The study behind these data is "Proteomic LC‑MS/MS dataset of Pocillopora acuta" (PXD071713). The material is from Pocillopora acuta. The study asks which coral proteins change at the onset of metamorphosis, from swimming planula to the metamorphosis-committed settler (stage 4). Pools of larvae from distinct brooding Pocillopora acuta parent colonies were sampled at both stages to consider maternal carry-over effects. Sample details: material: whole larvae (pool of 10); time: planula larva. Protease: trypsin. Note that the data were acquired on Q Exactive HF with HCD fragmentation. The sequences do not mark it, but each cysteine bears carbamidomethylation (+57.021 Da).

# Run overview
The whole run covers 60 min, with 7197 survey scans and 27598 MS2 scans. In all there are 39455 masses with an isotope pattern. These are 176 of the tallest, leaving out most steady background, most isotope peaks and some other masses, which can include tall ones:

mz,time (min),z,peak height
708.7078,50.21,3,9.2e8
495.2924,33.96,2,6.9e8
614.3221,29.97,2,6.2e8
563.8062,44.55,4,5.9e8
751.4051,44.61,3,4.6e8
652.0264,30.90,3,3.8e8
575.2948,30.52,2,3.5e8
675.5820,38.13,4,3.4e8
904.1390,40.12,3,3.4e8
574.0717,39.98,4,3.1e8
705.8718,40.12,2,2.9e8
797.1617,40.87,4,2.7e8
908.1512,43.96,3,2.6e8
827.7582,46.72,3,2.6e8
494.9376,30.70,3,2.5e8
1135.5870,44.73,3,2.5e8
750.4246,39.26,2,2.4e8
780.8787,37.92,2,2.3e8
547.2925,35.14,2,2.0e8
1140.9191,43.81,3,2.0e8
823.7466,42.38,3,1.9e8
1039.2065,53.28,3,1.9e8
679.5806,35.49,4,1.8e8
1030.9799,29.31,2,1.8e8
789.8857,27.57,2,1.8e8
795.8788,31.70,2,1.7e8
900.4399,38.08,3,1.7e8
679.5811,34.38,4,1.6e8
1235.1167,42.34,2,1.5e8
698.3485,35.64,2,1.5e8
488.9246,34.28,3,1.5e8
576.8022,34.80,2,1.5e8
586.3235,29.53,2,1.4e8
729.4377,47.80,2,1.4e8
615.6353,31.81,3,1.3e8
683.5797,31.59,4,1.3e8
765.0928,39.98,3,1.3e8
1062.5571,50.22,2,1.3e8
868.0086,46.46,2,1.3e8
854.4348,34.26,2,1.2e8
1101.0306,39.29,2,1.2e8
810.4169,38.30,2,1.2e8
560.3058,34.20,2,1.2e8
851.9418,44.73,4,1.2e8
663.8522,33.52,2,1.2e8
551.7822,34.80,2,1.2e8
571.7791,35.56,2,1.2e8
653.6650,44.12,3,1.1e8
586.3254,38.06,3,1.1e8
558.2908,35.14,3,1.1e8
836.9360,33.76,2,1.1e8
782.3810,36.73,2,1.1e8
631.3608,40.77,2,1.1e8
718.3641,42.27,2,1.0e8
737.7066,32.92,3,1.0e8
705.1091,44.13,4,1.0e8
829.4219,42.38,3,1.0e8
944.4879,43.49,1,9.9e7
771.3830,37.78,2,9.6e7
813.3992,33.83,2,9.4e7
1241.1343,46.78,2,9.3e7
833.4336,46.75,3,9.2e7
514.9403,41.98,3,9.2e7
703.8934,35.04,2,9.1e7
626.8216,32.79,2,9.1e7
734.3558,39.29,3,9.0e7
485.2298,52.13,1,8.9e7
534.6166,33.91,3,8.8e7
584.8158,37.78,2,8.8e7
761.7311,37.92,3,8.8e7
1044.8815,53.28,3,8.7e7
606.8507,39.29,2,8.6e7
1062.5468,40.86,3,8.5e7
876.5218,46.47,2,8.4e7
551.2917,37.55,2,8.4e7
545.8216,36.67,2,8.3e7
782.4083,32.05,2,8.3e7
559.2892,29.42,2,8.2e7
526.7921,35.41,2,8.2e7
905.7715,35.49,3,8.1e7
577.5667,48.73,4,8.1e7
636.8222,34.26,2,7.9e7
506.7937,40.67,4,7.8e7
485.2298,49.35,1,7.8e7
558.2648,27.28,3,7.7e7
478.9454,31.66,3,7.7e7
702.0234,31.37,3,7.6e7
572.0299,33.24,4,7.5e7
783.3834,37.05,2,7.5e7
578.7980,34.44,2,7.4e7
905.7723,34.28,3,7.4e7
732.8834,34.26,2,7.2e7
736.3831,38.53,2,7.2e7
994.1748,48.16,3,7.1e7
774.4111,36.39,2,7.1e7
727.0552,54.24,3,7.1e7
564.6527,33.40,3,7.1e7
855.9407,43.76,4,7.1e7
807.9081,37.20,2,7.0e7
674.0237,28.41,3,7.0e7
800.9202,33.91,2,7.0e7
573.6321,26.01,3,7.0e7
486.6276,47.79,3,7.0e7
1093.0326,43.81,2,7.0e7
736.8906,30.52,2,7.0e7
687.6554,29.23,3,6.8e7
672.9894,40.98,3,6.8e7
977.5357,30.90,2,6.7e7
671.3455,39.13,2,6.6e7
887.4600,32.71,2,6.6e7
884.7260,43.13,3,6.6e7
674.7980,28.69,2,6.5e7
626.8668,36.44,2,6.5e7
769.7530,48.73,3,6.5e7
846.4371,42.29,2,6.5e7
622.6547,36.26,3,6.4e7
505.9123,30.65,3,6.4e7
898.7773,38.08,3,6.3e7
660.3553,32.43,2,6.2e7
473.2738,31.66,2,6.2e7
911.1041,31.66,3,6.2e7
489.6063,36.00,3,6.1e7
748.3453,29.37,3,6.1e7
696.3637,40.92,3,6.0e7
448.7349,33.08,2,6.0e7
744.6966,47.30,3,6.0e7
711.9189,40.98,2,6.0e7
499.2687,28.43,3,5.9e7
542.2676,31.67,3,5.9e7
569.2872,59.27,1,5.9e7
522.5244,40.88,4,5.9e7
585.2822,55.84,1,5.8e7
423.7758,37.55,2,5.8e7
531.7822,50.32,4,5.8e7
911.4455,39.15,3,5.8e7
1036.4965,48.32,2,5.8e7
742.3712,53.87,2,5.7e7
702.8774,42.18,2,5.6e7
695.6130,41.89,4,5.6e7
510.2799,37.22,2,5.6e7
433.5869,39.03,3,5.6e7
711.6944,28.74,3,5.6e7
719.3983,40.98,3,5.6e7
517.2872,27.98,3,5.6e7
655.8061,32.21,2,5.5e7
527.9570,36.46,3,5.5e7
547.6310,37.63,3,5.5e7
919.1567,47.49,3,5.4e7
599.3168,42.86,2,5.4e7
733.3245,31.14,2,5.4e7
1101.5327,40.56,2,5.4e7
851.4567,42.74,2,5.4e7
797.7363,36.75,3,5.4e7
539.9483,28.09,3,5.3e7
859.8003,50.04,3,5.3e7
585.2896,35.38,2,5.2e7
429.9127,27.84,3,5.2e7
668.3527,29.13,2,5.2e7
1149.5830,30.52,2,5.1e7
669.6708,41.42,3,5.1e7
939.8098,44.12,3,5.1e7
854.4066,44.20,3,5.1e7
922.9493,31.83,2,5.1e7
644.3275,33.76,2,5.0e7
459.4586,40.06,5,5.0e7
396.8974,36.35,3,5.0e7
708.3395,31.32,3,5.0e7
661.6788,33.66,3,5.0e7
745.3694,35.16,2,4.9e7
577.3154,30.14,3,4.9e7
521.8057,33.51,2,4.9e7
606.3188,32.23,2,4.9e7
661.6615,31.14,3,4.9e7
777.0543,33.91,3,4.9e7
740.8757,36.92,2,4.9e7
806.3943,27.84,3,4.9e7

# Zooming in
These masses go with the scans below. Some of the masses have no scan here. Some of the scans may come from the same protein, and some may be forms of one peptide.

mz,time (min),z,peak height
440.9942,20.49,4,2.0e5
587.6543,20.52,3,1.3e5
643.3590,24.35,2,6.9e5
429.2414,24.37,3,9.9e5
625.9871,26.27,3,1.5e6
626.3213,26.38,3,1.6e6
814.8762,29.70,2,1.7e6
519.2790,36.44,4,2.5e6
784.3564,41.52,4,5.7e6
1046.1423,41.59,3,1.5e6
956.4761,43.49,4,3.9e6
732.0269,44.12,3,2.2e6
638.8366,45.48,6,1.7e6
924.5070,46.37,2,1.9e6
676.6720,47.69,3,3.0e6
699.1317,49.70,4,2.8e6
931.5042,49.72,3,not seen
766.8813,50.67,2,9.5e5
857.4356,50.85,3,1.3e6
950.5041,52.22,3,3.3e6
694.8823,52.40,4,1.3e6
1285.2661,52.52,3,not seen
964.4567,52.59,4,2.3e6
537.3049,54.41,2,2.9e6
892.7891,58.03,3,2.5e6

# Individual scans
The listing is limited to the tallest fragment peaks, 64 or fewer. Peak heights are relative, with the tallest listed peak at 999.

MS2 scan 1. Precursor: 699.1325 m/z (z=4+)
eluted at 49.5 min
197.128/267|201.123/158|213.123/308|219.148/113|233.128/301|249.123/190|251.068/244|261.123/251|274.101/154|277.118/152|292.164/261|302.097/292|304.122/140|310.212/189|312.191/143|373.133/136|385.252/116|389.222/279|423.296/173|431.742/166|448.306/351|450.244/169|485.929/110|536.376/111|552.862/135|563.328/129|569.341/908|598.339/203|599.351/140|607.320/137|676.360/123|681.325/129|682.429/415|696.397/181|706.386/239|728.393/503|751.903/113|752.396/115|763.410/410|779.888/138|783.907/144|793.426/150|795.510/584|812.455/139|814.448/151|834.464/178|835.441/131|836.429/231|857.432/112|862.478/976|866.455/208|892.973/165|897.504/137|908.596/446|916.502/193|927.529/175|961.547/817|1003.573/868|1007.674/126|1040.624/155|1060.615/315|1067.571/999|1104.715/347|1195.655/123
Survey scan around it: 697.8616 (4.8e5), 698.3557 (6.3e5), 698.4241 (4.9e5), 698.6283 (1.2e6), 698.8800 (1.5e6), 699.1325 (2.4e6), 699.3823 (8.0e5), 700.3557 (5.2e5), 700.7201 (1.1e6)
Leading candidate: LLHDQVGVVVFEPYKPLFM[Oxidation]LAFGR selected as M+2
Confidence in the match: 99%
Other candidates: none
From: Coatomer subunit alpha (PMEA_00034758, A0AAU9WA95, Pocillopora meandrina)
Assigned peaks: 450.244 = y4, 563.328 = y5, 857.432 = y7, 1067.571 = y9, 1195.655 = y10, 598.339 = y10²⁺, 728.393 = y12²⁺, 485.929 = y12³⁺, 866.455 = y14²⁺, 607.320 = b5, 706.386 = b6, 763.410 = b7, 862.478 = b8, 431.742 = b8²⁺, 961.547 = b9, 1060.615 = b10, 1003.573 = y9-CH4SO, 696.397 = y12-CH4SO²⁺, 783.907 = y13-H2O²⁺, 599.351 = internal PYKPL

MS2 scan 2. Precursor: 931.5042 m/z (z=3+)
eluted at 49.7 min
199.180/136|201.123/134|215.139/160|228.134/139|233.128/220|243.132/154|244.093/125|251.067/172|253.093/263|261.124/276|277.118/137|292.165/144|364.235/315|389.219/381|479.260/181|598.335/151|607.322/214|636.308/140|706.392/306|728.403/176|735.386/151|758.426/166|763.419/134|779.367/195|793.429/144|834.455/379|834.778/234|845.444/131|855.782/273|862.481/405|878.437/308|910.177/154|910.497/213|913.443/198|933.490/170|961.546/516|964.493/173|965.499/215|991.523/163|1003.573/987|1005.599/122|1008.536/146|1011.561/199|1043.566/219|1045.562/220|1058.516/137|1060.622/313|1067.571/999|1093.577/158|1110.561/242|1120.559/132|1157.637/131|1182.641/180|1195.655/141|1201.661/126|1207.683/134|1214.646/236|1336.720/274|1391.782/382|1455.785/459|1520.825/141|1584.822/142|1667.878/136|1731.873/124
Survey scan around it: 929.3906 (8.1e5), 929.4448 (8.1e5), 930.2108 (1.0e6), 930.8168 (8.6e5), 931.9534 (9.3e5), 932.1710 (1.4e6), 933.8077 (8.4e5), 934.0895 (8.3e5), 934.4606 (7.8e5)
Leading candidate: LLHDQVGVVVFEPYKPLFM[Oxidation]LAFGR selected as M+1
Confidence in the match: 98%
Other candidates: none
From: Coatomer subunit alpha (PMEA_00034758, A0AAU9WA95, Pocillopora meandrina)
Assigned peaks: 1067.571 = y9, 1195.655 = y10, 598.335 = y10²⁺, 1455.785 = y12, 728.403 = y12²⁺, 1584.822 = y13, 1731.873 = y14, 1043.566 = y18²⁺, 1214.646 = y21²⁺, 855.782 = y22³⁺, 364.235 = b3, 479.260 = b4, 607.322 = b5, 706.392 = b6, 763.419 = b7, 862.481 = b8, 961.546 = b9, 1060.622 = b10, 1207.683 = b11, 1336.720 = b12, 1003.573 = y9-CH4SO, 1391.782 = y12-CH4SO, 1520.825 = y13-CH4SO, 1011.561 = y18-CH4SO²⁺, 1182.641 = y21-CH4SO²⁺, 845.444 = b8-NH3, 199.180 = a2, 389.219 = internal PYK

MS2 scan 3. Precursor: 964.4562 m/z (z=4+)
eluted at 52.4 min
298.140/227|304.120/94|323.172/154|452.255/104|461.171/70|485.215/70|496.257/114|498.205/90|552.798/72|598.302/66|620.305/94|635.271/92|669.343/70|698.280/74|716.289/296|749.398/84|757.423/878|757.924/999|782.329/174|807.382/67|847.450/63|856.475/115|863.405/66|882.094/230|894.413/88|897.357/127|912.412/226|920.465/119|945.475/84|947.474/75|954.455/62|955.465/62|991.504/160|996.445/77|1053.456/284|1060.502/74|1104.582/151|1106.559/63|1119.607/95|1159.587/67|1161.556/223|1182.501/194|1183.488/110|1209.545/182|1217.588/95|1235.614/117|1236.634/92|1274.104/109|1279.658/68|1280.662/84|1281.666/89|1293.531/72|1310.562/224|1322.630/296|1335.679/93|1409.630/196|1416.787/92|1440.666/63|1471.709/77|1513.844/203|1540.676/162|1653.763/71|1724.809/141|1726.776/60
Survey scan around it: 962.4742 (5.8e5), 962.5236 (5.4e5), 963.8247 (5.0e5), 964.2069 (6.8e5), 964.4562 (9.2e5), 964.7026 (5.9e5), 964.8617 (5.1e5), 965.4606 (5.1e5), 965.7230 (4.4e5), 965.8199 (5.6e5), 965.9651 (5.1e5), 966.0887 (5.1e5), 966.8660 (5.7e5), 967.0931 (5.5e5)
Leading candidate: MDVDPSAPVPEAPPQPNCLIALMVQEGVDFHCYR selected as M+2
Confidence in the match: 99%
Other candidates: none
From: Uncharacterized protein (pdam_00000503, A0A3M6TYH7, Pocillopora damicornis)
Assigned peaks: 498.205 = y3, 635.271 = y4, 782.329 = y5, 897.357 = y6, 996.445 = y7, 1053.456 = y8, 1182.501 = y9, 1310.562 = y10, 1409.630 = y11, 1540.676 = y12, 1653.763 = y13, 1724.809 = y14, 1161.556 = y19²⁺, 1274.104 = y21²⁺, 1322.630 = y22²⁺, 882.094 = y22³⁺, 461.171 = b4, 716.289 = b7, 912.412 = b9, 1209.545 = b12, 1293.531 = y10-NH3, 698.280 = b7-H2O, 894.413 = b9-H2O, 298.140 = internal PEA, 323.172 = internal PPQ, 485.215 = internal PNCL, 598.302 = internal PNCLI, 620.305 = internal PEAPPQ, 669.343 = internal PNCLIA

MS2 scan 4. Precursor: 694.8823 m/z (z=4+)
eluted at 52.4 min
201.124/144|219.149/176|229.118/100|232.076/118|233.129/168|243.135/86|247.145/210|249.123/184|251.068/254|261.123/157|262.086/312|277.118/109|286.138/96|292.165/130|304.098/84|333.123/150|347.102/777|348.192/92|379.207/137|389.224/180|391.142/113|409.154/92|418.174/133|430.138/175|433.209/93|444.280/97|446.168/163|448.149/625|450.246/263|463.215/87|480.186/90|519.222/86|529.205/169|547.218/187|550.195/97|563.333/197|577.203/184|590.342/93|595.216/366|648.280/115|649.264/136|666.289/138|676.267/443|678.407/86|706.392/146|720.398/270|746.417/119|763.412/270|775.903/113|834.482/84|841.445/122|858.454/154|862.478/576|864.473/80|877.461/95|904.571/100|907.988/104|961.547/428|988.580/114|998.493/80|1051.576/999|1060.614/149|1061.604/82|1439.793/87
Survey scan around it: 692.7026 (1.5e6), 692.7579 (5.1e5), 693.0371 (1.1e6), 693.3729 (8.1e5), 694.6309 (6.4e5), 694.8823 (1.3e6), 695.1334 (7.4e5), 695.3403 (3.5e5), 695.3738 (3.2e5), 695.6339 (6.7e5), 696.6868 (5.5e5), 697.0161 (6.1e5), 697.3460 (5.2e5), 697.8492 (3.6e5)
Leading candidate: LLHDQVGVVVFEPYKPLFMLAFGR selected as M+1
Confidence in the match: 99%
Other candidates: none
From: Coatomer subunit alpha (PMEA_00034758, A0AAU9WA95, Pocillopora meandrina)
Assigned peaks: 379.207 = y3, 450.246 = y4, 563.333 = y5, 841.445 = y7, 1051.576 = y9, 590.342 = y10²⁺, 1439.793 = y12, 720.398 = y12²⁺, 858.454 = y14²⁺, 907.988 = y15²⁺, 706.392 = b6, 763.412 = b7, 862.478 = b8, 961.547 = b9, 1060.614 = b10, 775.903 = y13-H2O²⁺, 834.482 = a8

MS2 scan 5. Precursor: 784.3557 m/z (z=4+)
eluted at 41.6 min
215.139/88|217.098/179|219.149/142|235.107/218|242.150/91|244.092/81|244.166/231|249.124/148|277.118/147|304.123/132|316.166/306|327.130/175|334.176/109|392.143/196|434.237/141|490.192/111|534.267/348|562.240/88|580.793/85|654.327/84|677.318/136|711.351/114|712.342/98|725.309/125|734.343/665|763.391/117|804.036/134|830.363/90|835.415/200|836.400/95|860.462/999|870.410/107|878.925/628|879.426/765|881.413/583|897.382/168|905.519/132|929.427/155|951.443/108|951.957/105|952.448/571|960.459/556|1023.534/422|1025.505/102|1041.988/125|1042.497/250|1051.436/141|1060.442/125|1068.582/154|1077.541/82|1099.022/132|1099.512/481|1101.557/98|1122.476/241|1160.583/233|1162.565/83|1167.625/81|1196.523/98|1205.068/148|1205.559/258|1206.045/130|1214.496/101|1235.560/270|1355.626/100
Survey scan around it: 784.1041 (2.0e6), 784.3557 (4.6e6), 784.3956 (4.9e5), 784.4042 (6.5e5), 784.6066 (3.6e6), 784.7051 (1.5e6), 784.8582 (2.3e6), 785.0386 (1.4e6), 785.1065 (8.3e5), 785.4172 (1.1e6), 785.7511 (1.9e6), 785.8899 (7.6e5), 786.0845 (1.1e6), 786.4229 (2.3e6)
Leading candidate: FSVFEDPDNYYSTFNFHYPTKPFDR selected as M+1
Confidence in the match: 98%
Other candidates: none
From: Phospholipase A2 (pdam_00013322, A0A3M6UPD8, Pocillopora damicornis)
Assigned peaks: 534.267 = y4, 860.462 = y7, 1023.534 = y8, 1160.583 = y9, 580.793 = y9²⁺, 654.327 = y10²⁺, 711.351 = y11²⁺, 835.415 = y13²⁺, 878.925 = y14²⁺, 960.459 = y15²⁺, 1041.988 = y16²⁺, 1099.022 = y17²⁺, 235.107 = b2, 334.176 = b3, 725.309 = b6, 1051.436 = b9, 1214.496 = b10, 870.410 = y14-NH3²⁺, 951.443 = y15-H2O²⁺, 951.957 = y15-NH3²⁺, 1196.523 = y19-NH3²⁺, 217.098 = b2-H2O, 316.166 = b3-H2O, 249.124 = internal TF, 277.118 = internal FE, 327.130 = internal PDN, 392.143 = internal FED, 490.192 = internal PDNY, 562.240 = internal NFHY, 879.426 = y14²⁺ M+1, 1042.497 = y16²⁺ M+1

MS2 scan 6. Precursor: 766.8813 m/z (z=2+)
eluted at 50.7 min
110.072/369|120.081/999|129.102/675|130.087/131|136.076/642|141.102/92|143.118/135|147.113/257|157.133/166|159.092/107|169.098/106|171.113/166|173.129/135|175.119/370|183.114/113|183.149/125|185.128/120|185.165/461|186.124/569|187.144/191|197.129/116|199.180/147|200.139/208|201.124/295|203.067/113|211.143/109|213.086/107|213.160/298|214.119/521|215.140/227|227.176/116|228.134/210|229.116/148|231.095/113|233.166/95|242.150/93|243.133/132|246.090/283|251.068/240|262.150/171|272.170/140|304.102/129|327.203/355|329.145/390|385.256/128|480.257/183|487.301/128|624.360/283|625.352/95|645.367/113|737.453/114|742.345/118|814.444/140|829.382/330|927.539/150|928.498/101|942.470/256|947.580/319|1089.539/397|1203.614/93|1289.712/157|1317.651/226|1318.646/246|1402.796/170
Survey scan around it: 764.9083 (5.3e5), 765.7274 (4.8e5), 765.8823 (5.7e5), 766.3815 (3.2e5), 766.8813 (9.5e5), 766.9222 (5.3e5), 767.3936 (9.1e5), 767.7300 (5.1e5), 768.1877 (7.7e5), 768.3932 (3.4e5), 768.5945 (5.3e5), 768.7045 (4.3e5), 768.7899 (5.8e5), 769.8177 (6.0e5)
Leading candidate: DVDIFLSFDFSAR selected as M+1
Confidence in the match: 99%
Other candidates: none
From: Phospholipase A2 (pdam_00013322, A0A3M6UPD8, Pocillopora damicornis)
Assigned peaks: 175.119 = y1, 480.257 = y4, 829.382 = y7, 942.470 = y8, 1089.539 = y9, 1317.651 = y11, 120.081 = immonium F, 1318.646 = y11 M+1

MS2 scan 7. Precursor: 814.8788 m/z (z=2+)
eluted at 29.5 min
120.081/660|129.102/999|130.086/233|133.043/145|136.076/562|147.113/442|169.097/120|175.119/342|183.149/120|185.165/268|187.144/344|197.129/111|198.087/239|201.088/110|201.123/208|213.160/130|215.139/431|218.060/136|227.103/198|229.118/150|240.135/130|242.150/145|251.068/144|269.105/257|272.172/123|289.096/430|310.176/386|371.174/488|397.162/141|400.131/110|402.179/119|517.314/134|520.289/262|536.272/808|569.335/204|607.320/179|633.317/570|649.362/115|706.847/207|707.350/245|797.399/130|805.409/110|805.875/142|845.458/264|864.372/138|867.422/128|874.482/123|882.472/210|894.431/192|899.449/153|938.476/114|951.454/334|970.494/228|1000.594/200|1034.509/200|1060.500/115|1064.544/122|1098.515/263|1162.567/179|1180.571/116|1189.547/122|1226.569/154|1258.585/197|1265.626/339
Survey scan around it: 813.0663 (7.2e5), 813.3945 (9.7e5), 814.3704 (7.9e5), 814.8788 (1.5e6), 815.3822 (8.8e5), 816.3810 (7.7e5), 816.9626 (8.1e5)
Leading candidate: CPLCQASYLPEYK
Confidence in the match: 99%
Other candidates: none
From: Coatomer subunit alpha (PMEA_00034758, A0AAU9WA95, Pocillopora meandrina)
Assigned peaks: 147.113 = y1, 310.176 = y2, 536.272 = y4, 649.362 = y5, 899.449 = y7, 970.494 = y8, 1258.585 = y10, 371.174 = b3, 129.102 = y1-H2O, 130.086 = y1-NH3, 133.043 = a1, 805.875 = prec-H2O²⁺, 402.179 = internal LCQ, 136.076 = immonium Y

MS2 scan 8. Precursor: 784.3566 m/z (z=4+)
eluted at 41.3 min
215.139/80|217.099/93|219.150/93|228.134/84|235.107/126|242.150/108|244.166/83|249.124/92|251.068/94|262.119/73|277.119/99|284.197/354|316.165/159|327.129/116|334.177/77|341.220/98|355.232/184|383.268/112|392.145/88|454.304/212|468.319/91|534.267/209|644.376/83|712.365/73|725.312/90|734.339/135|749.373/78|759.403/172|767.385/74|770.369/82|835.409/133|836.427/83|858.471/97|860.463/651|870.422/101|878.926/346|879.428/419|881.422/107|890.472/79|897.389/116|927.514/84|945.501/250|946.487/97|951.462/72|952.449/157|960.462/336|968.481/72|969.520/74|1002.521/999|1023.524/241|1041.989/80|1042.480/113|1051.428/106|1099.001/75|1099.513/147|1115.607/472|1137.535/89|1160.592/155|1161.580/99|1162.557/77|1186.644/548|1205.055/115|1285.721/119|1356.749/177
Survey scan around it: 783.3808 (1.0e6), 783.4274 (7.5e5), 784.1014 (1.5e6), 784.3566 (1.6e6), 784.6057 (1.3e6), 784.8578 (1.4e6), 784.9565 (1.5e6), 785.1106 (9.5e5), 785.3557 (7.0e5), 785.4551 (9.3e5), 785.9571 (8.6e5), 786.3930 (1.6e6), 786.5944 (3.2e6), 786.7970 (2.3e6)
Leading candidate: FSVFEDPDNYYSTFNFHYPTKPFDR selected as M+1
Confidence in the match: 98%
Other candidates: none
From: Phospholipase A2 (pdam_00013322, A0A3M6UPD8, Pocillopora damicornis)
Assigned peaks: 534.267 = y4, 860.463 = y7, 1023.524 = y8, 1160.592 = y9, 835.409 = y13²⁺, 878.926 = y14²⁺, 960.462 = y15²⁺, 1041.989 = y16²⁺, 1099.001 = y17²⁺, 1205.055 = y19²⁺, 235.107 = b2, 334.177 = b3, 725.312 = b6, 1051.428 = b9, 870.422 = y14-NH3²⁺, 951.462 = y15-H2O²⁺, 217.099 = b2-H2O, 316.165 = b3-H2O, 327.129 = internal PDN, 392.145 = internal FED, 879.428 = y14²⁺ M+1

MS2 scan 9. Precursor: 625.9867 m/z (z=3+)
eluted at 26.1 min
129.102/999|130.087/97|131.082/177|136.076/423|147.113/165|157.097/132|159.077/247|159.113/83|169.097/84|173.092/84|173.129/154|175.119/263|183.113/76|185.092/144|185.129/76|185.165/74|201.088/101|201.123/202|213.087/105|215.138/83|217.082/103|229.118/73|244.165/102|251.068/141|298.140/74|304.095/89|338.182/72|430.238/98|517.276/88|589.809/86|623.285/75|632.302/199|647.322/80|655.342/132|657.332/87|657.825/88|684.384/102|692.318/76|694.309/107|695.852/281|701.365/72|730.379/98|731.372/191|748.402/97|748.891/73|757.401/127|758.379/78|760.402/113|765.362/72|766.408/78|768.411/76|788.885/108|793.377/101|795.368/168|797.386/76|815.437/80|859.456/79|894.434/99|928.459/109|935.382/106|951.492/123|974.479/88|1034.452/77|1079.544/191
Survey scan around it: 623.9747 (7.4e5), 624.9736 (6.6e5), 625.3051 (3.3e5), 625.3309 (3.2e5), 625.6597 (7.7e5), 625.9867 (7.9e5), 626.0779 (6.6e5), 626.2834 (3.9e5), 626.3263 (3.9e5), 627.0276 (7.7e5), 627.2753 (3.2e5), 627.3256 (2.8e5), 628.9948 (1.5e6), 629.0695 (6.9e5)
Leading candidate: ISVDAPDVGAGAEKVEYR
Confidence in the match: 99%
Other candidates: none
From: rRNA 2'-O-methyltransferase fibrillarin (PMEA_00023054, A0AAU9XG93, Pocillopora meandrina)
Assigned peaks: 175.119 = y1, 338.182 = y2, 951.492 = y8, 1079.544 = y10, 589.809 = y11²⁺, 647.322 = y12²⁺, 695.852 = y13²⁺, 731.372 = y14²⁺, 788.885 = y15²⁺, 201.123 = b2, 183.113 = b2-H2O, 173.129 = a2, 136.076 = immonium Y

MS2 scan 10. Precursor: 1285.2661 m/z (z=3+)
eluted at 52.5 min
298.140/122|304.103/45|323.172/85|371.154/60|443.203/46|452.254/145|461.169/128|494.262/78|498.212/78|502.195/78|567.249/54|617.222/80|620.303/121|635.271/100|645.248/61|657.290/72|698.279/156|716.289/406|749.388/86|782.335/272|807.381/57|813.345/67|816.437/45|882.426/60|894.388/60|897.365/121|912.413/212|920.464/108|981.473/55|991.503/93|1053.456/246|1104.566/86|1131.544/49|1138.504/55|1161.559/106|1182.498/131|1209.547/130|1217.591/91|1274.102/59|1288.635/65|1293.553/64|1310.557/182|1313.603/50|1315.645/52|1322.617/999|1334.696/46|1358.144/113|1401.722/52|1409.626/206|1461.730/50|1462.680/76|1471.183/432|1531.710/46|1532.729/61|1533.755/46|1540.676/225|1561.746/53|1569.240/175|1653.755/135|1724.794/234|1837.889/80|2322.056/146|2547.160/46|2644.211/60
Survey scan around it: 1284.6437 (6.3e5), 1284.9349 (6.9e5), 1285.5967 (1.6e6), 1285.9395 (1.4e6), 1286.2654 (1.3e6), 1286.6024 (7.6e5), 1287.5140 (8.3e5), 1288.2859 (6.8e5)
Leading candidate: MDVDPSAPVPEAPPQPNCLIALMVQEGVDFHCYR selected as M+1
Confidence in the match: 99%
Other candidates: none
From: Uncharacterized protein (pdam_00000503, A0A3M6TYH7, Pocillopora damicornis)
Assigned peaks: 498.212 = y3, 635.271 = y4, 782.335 = y5, 897.365 = y6, 1053.456 = y8, 1182.498 = y9, 1310.557 = y10, 1409.626 = y11, 1540.676 = y12, 1653.755 = y13, 1724.794 = y14, 1837.889 = y15, 2322.056 = y19, 1161.559 = y19²⁺, 2547.160 = y21, 1274.102 = y21²⁺, 2644.211 = y22, 1322.617 = y22²⁺, 1358.144 = y23²⁺, 1471.183 = y25²⁺, 1569.240 = y27²⁺, 461.169 = b4, 645.248 = b6, 716.289 = b7, 813.345 = b8, 912.413 = b9, 1138.504 = b11, 1209.547 = b12, 1531.710 = b15, 1313.603 = y22-H2O²⁺, 1462.680 = y25-NH3²⁺, 698.279 = b7-H2O, 894.388 = b9-H2O, 298.140 = internal PEA, 323.172 = internal PPQ, 371.154 = internal DPSA, 452.254 = internal PSAPV, 494.262 = internal PVPEA, 620.303 = internal PEAPPQ

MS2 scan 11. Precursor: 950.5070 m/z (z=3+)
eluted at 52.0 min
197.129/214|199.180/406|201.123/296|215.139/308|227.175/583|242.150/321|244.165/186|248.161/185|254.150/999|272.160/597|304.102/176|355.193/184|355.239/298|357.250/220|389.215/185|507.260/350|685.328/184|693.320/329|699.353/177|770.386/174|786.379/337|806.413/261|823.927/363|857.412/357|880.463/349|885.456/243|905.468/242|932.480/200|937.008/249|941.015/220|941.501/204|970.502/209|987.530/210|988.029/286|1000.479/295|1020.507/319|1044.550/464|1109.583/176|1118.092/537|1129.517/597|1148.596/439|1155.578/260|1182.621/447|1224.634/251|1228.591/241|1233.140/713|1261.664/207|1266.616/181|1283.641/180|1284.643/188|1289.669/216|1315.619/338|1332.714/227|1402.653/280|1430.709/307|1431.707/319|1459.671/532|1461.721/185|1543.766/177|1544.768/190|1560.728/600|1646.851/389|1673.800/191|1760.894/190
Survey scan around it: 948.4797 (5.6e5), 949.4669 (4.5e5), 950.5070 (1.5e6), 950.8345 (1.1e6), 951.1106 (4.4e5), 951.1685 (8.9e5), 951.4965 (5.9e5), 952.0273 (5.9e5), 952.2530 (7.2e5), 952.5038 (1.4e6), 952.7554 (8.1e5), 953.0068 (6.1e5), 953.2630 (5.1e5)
Leading candidate: LSALTEFNTLLGEQAIKDVIADCVTK
Confidence in the match: 99%
Other candidates: none
From: Phospholipase A2 (pdam_00013322, A0A3M6UPD8, Pocillopora damicornis)
Assigned peaks: 248.161 = y2, 507.260 = y4, 693.320 = y6, 806.413 = y7, 905.468 = y8, 1020.507 = y9, 1148.596 = y10, 1261.664 = y11, 1332.714 = y12, 1646.851 = y15, 823.927 = y15²⁺, 880.463 = y16²⁺, 937.008 = y17²⁺, 987.530 = y18²⁺, 1044.550 = y19²⁺, 1118.092 = y20²⁺, 1182.621 = y21²⁺, 1233.140 = y22²⁺, 1289.669 = y23²⁺, 201.123 = b2, 272.160 = b3, 1109.583 = y20-NH3²⁺, 1224.634 = y22-NH3²⁺, 254.150 = b3-H2O, 244.165 = a3, 197.129 = internal LT-H2O, 199.180 = internal LL-CO, 215.139 = internal LT, 227.175 = internal LL, 988.029 = y18²⁺ M+1

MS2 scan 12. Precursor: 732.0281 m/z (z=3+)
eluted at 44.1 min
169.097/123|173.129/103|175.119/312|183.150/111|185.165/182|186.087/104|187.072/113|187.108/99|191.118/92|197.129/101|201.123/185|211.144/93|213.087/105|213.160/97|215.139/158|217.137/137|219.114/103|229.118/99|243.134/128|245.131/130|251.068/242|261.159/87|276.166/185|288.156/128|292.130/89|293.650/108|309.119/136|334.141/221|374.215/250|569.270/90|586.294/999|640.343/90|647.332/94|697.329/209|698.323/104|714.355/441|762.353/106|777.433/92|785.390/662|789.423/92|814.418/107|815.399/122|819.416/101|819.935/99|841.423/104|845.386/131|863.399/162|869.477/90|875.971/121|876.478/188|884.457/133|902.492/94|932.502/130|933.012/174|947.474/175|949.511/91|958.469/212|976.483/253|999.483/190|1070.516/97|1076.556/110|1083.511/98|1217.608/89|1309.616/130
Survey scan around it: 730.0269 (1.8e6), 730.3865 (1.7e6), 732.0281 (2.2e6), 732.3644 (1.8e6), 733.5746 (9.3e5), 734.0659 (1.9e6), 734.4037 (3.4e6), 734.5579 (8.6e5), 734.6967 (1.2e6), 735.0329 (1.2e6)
Leading candidate: MLVGM[Oxidation]VDTIFADVAQPDQAR selected as M+1
Confidence in the match: 95%
Other candidates: none
From: rRNA 2'-O-methyltransferase fibrillarin (PMEA_00023054, A0AAU9XG93, Pocillopora meandrina)
Assigned peaks: 175.119 = y1, 374.215 = y3, 586.294 = y5, 293.650 = y5²⁺, 714.355 = y6, 785.390 = y7, 884.457 = y8, 999.483 = y9, 1070.516 = y10, 245.131 = b2, 647.332 = b6, 762.353 = b7, 863.399 = b8, 976.483 = b9, 1309.616 = b12, 569.270 = y5-NH3, 697.329 = y6-NH3, 845.386 = b8-H2O, 958.469 = b9-H2O, 217.137 = a2, 185.165 = internal LV-CO, 187.072 = internal AD, 191.118 = internal FA-CO, 197.129 = internal TI-H2O, 213.087 = internal PD, 213.160 = internal LV, 215.139 = internal TI, 219.114 = internal FA, 261.159 = internal IF, 334.141 = internal FAD

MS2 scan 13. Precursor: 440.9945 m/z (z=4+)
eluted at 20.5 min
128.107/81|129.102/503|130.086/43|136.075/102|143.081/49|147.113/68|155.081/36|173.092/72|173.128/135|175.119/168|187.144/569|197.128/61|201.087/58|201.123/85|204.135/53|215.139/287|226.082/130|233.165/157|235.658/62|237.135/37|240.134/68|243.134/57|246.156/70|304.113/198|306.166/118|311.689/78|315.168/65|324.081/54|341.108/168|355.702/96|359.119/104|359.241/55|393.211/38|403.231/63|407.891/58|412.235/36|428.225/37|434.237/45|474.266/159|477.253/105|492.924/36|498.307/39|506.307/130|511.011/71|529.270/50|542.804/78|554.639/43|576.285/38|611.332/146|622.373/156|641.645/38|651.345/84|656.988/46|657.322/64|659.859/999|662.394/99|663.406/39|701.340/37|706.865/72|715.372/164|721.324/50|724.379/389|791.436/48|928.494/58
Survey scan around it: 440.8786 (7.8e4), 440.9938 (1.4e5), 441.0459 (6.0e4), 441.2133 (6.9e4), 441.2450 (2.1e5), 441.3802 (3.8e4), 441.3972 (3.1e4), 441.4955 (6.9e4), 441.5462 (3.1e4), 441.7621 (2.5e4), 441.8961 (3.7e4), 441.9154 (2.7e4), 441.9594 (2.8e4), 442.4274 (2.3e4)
Leading candidate: VTIEPHRHEGVFIAR
Confidence in the match: 99%
Other candidates: none
From: rRNA 2'-O-methyltransferase fibrillarin (PMEA_00023054, A0AAU9XG93, Pocillopora meandrina)
Assigned peaks: 175.119 = y1, 246.156 = y2, 359.241 = y3, 506.307 = y4, 662.394 = y6, 791.436 = y7, 928.494 = y8, 542.804 = y9²⁺, 611.332 = y10²⁺, 407.891 = y10³⁺, 659.859 = y11²⁺, 724.379 = y12²⁺, 554.639 = y14³⁺, 201.123 = b2, 651.345 = y11-NH3²⁺, 715.372 = y12-H2O²⁺, 477.253 = b8-NH3²⁺, 173.128 = a2, 657.322 = internal PHRHE

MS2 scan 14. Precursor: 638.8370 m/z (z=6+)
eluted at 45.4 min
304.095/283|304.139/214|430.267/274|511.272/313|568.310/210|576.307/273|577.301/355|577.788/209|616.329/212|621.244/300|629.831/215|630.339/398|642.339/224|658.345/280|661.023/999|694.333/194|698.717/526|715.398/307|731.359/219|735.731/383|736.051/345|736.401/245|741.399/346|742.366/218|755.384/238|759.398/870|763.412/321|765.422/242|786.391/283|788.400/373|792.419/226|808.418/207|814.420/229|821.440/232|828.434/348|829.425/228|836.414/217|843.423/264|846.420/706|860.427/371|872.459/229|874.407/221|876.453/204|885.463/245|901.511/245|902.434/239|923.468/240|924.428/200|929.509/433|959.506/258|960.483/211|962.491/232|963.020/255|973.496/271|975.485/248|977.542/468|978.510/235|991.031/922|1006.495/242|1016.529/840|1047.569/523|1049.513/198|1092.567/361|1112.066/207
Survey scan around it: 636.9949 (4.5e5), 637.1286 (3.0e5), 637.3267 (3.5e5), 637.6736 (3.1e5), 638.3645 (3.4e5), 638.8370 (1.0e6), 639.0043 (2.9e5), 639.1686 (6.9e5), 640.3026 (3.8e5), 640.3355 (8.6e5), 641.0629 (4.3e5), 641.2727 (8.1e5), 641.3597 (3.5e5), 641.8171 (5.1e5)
Leading candidate: LSGDLNPIHIDPDFAQLGGFSRPILHGLSTFGHAAR selected as M+1
Confidence in the match: 85%
Other candidates: none
From: Peroxisomal multifunctional enzyme type 2 (pdam_00000403, A0A3M6UJG1, Pocillopora damicornis)
Assigned peaks: 511.272 = y5, 658.345 = y6, 759.398 = y7, 846.420 = y8, 959.506 = y9, 1016.529 = y10, 577.301 = y11²⁺, 991.031 = y19²⁺, 661.023 = y19³⁺, 1047.569 = y20²⁺, 698.717 = y20³⁺, 741.399 = y21³⁺, 694.333 = b13²⁺, 742.366 = y7-NH3, 792.419 = b8-H2O

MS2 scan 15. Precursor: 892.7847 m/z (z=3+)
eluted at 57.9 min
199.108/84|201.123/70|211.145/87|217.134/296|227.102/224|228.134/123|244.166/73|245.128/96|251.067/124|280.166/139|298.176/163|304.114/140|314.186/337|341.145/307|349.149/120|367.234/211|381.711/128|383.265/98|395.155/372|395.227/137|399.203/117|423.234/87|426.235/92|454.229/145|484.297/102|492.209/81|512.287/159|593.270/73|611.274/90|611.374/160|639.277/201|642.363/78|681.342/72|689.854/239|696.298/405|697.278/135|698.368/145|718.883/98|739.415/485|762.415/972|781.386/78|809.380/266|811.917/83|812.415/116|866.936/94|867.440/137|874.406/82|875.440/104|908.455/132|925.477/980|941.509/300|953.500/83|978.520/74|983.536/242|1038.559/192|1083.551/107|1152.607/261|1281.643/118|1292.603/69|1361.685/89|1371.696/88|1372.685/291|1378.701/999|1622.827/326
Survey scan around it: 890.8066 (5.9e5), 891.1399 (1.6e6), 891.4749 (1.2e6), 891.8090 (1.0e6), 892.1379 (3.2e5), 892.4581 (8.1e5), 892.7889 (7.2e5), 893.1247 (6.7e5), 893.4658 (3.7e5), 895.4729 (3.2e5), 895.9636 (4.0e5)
Leading candidate: no peptide assigned

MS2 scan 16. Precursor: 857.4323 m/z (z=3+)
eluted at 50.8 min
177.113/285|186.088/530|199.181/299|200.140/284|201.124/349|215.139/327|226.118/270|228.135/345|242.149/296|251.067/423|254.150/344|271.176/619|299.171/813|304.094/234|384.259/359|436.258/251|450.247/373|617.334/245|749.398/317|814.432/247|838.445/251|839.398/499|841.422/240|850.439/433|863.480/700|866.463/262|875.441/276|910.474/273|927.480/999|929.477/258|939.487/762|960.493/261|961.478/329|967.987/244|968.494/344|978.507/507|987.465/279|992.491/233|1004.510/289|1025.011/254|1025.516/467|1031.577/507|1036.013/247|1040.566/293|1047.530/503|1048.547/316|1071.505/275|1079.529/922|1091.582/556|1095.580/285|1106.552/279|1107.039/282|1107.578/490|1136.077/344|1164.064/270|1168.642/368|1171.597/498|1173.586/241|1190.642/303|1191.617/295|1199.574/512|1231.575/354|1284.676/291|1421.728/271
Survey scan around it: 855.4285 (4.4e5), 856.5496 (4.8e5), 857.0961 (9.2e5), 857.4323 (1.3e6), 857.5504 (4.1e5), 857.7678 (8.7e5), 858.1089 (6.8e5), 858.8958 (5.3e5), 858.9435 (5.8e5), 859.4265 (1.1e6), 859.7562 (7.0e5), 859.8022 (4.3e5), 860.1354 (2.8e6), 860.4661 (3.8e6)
Leading candidate: AVADYNSVEDGEKVIQTALDAFGR selected as M+2
Confidence in the match: 90%
Other candidates: none
From: Peroxisomal multifunctional enzyme type 2 (pdam_00000403, A0A3M6UJG1, Pocillopora damicornis)
Assigned peaks: 450.247 = y4, 749.398 = y7, 850.439 = y8, 978.507 = y9, 1091.582 = y10, 1190.642 = y11, 967.987 = y18²⁺, 1025.011 = y19²⁺, 1106.552 = y20²⁺, 1164.064 = y21²⁺, 1199.574 = y22²⁺, 242.149 = b3, 960.493 = y9-H2O, 961.478 = y9-NH3, 968.494 = y18²⁺ M+1, 1025.516 = y19²⁺ M+1

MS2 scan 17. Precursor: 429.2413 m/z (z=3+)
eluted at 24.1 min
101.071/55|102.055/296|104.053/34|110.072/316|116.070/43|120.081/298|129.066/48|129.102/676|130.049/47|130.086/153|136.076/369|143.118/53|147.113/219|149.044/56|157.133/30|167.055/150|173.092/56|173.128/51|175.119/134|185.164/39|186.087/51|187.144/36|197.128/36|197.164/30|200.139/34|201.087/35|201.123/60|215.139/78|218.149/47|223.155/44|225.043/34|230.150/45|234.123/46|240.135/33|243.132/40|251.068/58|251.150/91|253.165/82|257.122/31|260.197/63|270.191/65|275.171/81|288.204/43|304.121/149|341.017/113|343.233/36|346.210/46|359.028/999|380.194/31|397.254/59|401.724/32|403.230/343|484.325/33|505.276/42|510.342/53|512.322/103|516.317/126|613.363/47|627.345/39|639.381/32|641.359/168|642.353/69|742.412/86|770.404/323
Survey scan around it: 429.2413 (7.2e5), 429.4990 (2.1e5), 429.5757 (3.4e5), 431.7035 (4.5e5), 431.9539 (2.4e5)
Leading candidate: IRLEEELVER
Confidence in the match: 99%
Other candidates: none
From: Uncharacterized protein (pdam_00014135, A0A3M6UM90, Pocillopora damicornis)
Assigned peaks: 175.119 = y1, 403.230 = y3, 516.317 = y4, 270.191 = b2, 512.322 = b4, 641.359 = b5, 770.404 = b6, 627.345 = y5-H2O, 253.165 = b2-NH3, 484.325 = a4, 613.363 = a5, 742.412 = a6, 102.055 = immonium E

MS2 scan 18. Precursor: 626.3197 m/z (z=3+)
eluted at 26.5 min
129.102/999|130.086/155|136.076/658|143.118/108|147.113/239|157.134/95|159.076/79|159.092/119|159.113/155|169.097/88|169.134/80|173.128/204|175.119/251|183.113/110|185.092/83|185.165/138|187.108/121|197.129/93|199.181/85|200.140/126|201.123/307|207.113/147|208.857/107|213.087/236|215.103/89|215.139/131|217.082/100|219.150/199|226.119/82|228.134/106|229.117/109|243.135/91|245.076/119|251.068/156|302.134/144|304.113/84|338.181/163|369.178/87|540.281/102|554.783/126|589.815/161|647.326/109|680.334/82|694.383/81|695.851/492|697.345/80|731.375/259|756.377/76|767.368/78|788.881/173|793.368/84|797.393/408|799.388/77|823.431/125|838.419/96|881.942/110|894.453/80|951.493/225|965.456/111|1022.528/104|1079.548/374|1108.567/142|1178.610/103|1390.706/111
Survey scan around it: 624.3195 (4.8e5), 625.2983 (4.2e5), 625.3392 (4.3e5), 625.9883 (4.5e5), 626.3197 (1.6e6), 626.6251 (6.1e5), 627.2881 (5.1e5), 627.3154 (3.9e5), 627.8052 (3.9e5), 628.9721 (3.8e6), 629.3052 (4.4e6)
Leading candidate: ISVDAPDVGAGAEKVEYR selected as M+1
Confidence in the match: 99%
Other candidates: none
From: rRNA 2'-O-methyltransferase fibrillarin (PMEA_00023054, A0AAU9XG93, Pocillopora meandrina)
Assigned peaks: 175.119 = y1, 338.181 = y2, 694.383 = y5, 823.431 = y6, 894.453 = y7, 951.493 = y8, 1022.528 = y9, 1079.548 = y10, 540.281 = y10²⁺, 1178.610 = y11, 589.815 = y11²⁺, 647.326 = y12²⁺, 1390.706 = y13, 695.851 = y13²⁺, 731.375 = y14²⁺, 788.881 = y15²⁺, 838.419 = y16²⁺, 881.942 = y17²⁺, 201.123 = b2, 797.393 = b8, 183.113 = b2-H2O, 680.334 = b7-H2O, 173.128 = a2, 159.113 = internal SV-CO, 169.097 = internal AP, 185.092 = internal PD-CO, 187.108 = internal SV, 213.087 = internal PD, 215.103 = internal VD, 228.134 = internal VGA, 229.117 = internal VE, 302.134 = internal SVD, 369.178 = internal PDVG, 136.076 = immonium Y

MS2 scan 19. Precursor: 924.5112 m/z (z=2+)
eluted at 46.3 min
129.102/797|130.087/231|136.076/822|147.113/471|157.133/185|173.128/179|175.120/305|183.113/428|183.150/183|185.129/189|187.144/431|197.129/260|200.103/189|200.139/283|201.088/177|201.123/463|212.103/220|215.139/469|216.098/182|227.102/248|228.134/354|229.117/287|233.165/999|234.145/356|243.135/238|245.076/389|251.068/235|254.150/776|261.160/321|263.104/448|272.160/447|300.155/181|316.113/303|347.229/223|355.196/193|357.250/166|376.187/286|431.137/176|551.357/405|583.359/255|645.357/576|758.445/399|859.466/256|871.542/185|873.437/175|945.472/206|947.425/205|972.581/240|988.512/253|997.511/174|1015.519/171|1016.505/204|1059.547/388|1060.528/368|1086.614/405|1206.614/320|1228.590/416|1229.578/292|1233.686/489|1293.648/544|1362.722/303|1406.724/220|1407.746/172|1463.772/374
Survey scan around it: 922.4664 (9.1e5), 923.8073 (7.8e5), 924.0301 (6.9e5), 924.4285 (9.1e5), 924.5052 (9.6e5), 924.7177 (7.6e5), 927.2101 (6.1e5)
Against scan 11, this peptide measures about 1001.49 Da lighter. Shared peaks include scan 11's b2 and b3. Shifted by that mass: that scan's y15 to 645.357 (y6 here).
Leading candidate: LSALTEFNTLLGEQAIK
Confidence in the match: 99%
Other candidates: none
From: Phospholipase A2 (pdam_00013322, A0A3M6UPD8, Pocillopora damicornis)
Assigned peaks: 147.113 = y1, 645.357 = y6, 758.445 = y7, 1086.614 = y10, 1233.686 = y11, 1362.722 = y12, 1463.772 = y13, 201.123 = b2, 272.160 = b3, 129.102 = y1-H2O, 130.087 = y1-NH3, 183.113 = b2-H2O, 254.150 = b3-H2O, 173.128 = a2, 300.155 = internal LGE

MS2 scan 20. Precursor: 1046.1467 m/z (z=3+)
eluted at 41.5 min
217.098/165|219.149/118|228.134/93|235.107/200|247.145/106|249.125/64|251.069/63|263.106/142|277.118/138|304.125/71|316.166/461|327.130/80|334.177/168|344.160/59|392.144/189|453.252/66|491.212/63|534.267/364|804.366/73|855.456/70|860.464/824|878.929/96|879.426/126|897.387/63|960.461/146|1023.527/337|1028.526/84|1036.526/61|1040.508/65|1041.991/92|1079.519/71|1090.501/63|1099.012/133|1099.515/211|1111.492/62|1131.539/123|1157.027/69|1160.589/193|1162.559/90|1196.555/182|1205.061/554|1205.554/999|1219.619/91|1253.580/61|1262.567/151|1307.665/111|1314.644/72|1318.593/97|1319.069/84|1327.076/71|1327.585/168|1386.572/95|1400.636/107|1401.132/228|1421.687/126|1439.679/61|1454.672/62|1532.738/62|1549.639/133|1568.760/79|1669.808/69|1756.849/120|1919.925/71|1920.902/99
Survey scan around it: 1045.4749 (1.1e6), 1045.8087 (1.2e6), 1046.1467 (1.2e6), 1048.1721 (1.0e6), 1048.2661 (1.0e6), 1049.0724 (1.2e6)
Leading candidate: FSVFEDPDNYYSTFNFHYPTKPFDR selected as M+3
Confidence in the match: 98%
Other candidates: none
From: Phospholipase A2 (pdam_00013322, A0A3M6UPD8, Pocillopora damicornis)
Assigned peaks: 534.267 = y4, 860.464 = y7, 1023.527 = y8, 1160.589 = y9, 1307.665 = y10, 1421.687 = y11, 1568.760 = y12, 1669.808 = y13, 1756.849 = y14, 878.929 = y14²⁺, 1919.925 = y15, 960.461 = y15²⁺, 1041.991 = y16²⁺, 1099.012 = y17²⁺, 1205.061 = y19²⁺, 1262.567 = y20²⁺, 1327.076 = y21²⁺, 1400.636 = y22²⁺, 235.107 = b2, 334.177 = b3, 1090.501 = y17-NH3²⁺, 1196.555 = y19-NH3²⁺, 1318.593 = y21-NH3²⁺, 217.098 = b2-H2O, 316.166 = b3-H2O, 804.366 = b7-H2O, 219.149 = internal VF-CO, 247.145 = internal VF, 249.125 = internal TF, 263.106 = internal FD, 277.118 = internal FE, 327.130 = internal PDN, 392.144 = internal FED, 491.212 = internal VFED, 879.426 = y14²⁺ M+1, 1099.515 = y17²⁺ M+1, 1205.554 = y19²⁺ M+1, 1327.585 = y21²⁺ M+1, 1401.132 = y22²⁺ M+1

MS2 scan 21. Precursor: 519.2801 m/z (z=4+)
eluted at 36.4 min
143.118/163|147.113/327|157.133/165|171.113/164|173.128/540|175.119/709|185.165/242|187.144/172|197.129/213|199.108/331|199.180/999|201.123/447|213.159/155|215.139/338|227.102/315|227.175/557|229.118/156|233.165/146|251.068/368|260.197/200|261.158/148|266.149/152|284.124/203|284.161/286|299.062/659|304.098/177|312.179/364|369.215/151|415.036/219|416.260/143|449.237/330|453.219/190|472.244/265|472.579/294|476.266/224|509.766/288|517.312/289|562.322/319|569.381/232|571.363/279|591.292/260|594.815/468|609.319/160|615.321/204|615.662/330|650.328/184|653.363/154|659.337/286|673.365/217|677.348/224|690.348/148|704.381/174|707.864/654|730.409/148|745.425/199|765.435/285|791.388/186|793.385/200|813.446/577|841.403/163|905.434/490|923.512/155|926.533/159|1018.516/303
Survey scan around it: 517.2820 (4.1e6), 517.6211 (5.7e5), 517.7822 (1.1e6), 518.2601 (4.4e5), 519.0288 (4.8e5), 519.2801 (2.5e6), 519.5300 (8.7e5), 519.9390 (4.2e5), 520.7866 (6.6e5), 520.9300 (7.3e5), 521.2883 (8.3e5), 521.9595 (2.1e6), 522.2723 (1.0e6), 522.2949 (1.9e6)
Leading candidate: LLLSTMPEGLINNDLHHR selected as M+1
Confidence in the match: 99%
Other candidates: none
From: Uncharacterized protein (pdam_00000503, A0A3M6TYH7, Pocillopora damicornis)
Assigned peaks: 175.119 = y1, 312.179 = y2, 449.237 = y3, 562.322 = y4, 677.348 = y5, 791.388 = y6, 905.434 = y7, 453.219 = y7²⁺, 1018.516 = y8, 509.766 = y8²⁺, 594.815 = y10²⁺, 659.337 = y11²⁺, 707.864 = y12²⁺, 472.244 = y12³⁺, 227.175 = b2, 650.328 = y11-H2O²⁺, 199.180 = a2, 284.124 = internal PEG, 472.579 = y12³⁺ M+1

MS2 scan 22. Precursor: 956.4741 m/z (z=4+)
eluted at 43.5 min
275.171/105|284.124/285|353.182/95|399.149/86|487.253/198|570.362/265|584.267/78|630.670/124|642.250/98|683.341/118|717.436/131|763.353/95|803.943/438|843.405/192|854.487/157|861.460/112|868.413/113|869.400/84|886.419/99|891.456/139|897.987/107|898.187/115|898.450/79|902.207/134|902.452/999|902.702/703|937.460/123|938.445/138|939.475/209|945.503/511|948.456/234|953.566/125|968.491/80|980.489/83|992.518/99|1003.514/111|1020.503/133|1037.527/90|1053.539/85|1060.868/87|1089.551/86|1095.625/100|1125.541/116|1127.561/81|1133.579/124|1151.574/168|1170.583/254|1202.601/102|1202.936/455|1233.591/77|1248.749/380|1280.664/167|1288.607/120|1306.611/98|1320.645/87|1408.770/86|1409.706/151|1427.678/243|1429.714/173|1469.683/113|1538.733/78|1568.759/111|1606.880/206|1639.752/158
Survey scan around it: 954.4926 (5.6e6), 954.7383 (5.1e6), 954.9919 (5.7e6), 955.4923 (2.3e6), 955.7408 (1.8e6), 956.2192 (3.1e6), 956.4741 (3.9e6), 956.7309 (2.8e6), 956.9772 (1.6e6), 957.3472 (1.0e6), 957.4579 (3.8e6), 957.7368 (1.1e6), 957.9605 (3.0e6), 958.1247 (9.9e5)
Leading candidate: EQLETDGIKEYYVFTDPADPTCPVVVHFPLVNK selected as M+2
Confidence in the match: 90%
Other candidates: none
From: Phospholipase A2 (pdam_00013322, A0A3M6UPD8, Pocillopora damicornis)
Assigned peaks: 570.362 = y5, 717.436 = y6, 854.487 = y7, 953.566 = y8, 1248.749 = y11, 1408.770 = y12, 1606.880 = y14, 803.943 = y14²⁺, 861.460 = y15²⁺, 945.503 = y17²⁺, 630.670 = y17³⁺, 1053.539 = y19²⁺, 886.419 = b8, 1306.611 = b11, 1469.683 = b12, 1568.759 = b13, 353.182 = b3-H2O, 868.413 = b8-H2O, 1125.541 = b10-H2O, 1288.607 = b11-H2O, 284.124 = internal DPA, 399.149 = internal DPAD

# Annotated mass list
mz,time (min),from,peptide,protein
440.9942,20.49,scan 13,VTIEPHRHEGVFIAR,rRNA 2'-O-methyltransferase fibrillarin (A0AAU9XG93)
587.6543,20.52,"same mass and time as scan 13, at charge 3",VTIEPHRHEGVFIAR,rRNA 2'-O-methyltransferase fibrillarin (A0AAU9XG93)
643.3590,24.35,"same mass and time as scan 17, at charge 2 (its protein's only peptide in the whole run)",IRLEEELVER,Uncharacterized protein (A0A3M6UM90) (rests on one peptide)
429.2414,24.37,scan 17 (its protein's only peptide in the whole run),IRLEEELVER,Uncharacterized protein (A0A3M6UM90) (rests on one peptide)
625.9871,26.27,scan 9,ISVDAPDVGAGAEKVEYR,rRNA 2'-O-methyltransferase fibrillarin (A0AAU9XG93)
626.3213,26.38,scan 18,ISVDAPDVGAGAEKVEYR selected as M+1,rRNA 2'-O-methyltransferase fibrillarin (A0AAU9XG93)
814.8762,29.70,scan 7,CPLCQASYLPEYK,Coatomer subunit alpha (A0AAU9WA95)
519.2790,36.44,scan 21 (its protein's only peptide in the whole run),LLLSTMPEGLINNDLHHR selected as M+1,Uncharacterized protein (A0A3M6TYH7) (rests on one peptide)
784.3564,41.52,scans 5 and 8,FSVFEDPDNYYSTFNFHYPTKPFDR selected as M+1,Phospholipase A2 (A0A3M6UPD8)
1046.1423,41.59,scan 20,FSVFEDPDNYYSTFNFHYPTKPFDR selected as M+3,Phospholipase A2 (A0A3M6UPD8)
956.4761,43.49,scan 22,EQLETDGIKEYYVFTDPADPTCPVVVHFPLVNK selected as M+2,Phospholipase A2 (A0A3M6UPD8)
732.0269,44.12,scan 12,MLVGM[Oxidation]VDTIFADVAQPDQAR selected as M+1,rRNA 2'-O-methyltransferase fibrillarin (A0AAU9XG93)
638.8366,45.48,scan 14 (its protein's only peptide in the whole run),LSGDLNPIHIDPDFAQLGGFSRPILHGLSTFGHAAR selected as M+1,Peroxisomal multifunctional enzyme type 2 (A0A3M6UJG1) (rests on one peptide)
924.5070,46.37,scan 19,LSALTEFNTLLGEQAIK,Phospholipase A2 (A0A3M6UPD8)
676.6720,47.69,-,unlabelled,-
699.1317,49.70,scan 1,LLHDQVGVVVFEPYKPLFM[Oxidation]LAFGR selected as M+2,Coatomer subunit alpha (A0AAU9WA95)
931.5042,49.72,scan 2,LLHDQVGVVVFEPYKPLFM[Oxidation]LAFGR selected as M+1,Coatomer subunit alpha (A0AAU9WA95)
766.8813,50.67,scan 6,DVDIFLSFDFSAR selected as M+1,Phospholipase A2 (A0A3M6UPD8)
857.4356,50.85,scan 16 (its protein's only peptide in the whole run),AVADYNSVEDGEKVIQTALDAFGR selected as M+2,Peroxisomal multifunctional enzyme type 2 (A0A3M6UJG1) (rests on one peptide)
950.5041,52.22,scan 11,LSALTEFNTLLGEQAIKDVIADCVTK,Phospholipase A2 (A0A3M6UPD8)
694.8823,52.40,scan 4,LLHDQVGVVVFEPYKPLFMLAFGR selected as M+1,Coatomer subunit alpha (A0AAU9WA95)
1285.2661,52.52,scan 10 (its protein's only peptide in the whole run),MDVDPSAPVPEAPPQPNCLIALMVQEGVDFHCYR selected as M+1,Uncharacterized protein (A0A3M6TYH7) (rests on one peptide)
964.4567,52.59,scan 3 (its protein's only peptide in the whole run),MDVDPSAPVPEAPPQPNCLIALMVQEGVDFHCYR selected as M+2,Uncharacterized protein (A0A3M6TYH7) (rests on one peptide)
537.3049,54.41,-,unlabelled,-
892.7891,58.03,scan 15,unlabelled,-

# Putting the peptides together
- Scans 1, 2, 4 and 7: 2 peptides of Coatomer subunit alpha (PMEA_00034758, A0AAU9WA95, Pocillopora meandrina). These scans cover residues 943-966 and 1186-1198 of its 1225 residues.
- Scans 3, 10 and 21: 2 peptides of Uncharacterized protein (pdam_00000503, A0A3M6TYH7, Pocillopora damicornis). These scans cover residues 128-145 and 246-279 of its 307 residues.
- Scans 5, 6, 8, 11, 19, 20 and 22: 5 peptides of Phospholipase A2 (pdam_00013322, A0A3M6UPD8, Pocillopora damicornis). These scans cover residues 502-514, 546-578, 626-642 and 971-1021 of its 1025 residues.
- Scans 9, 12, 13 and 18: 3 peptides of rRNA 2'-O-methyltransferase fibrillarin (PMEA_00023054, A0AAU9XG93, Pocillopora meandrina). These scans cover residues 70-84, 107-124 and 214-233 of its 303 residues.
- Scans 14 and 16: 2 peptides of Peroxisomal multifunctional enzyme type 2 (pdam_00000403, A0A3M6UJG1, Pocillopora damicornis). These scans cover residues 69-92 and 498-533 of its 735 residues.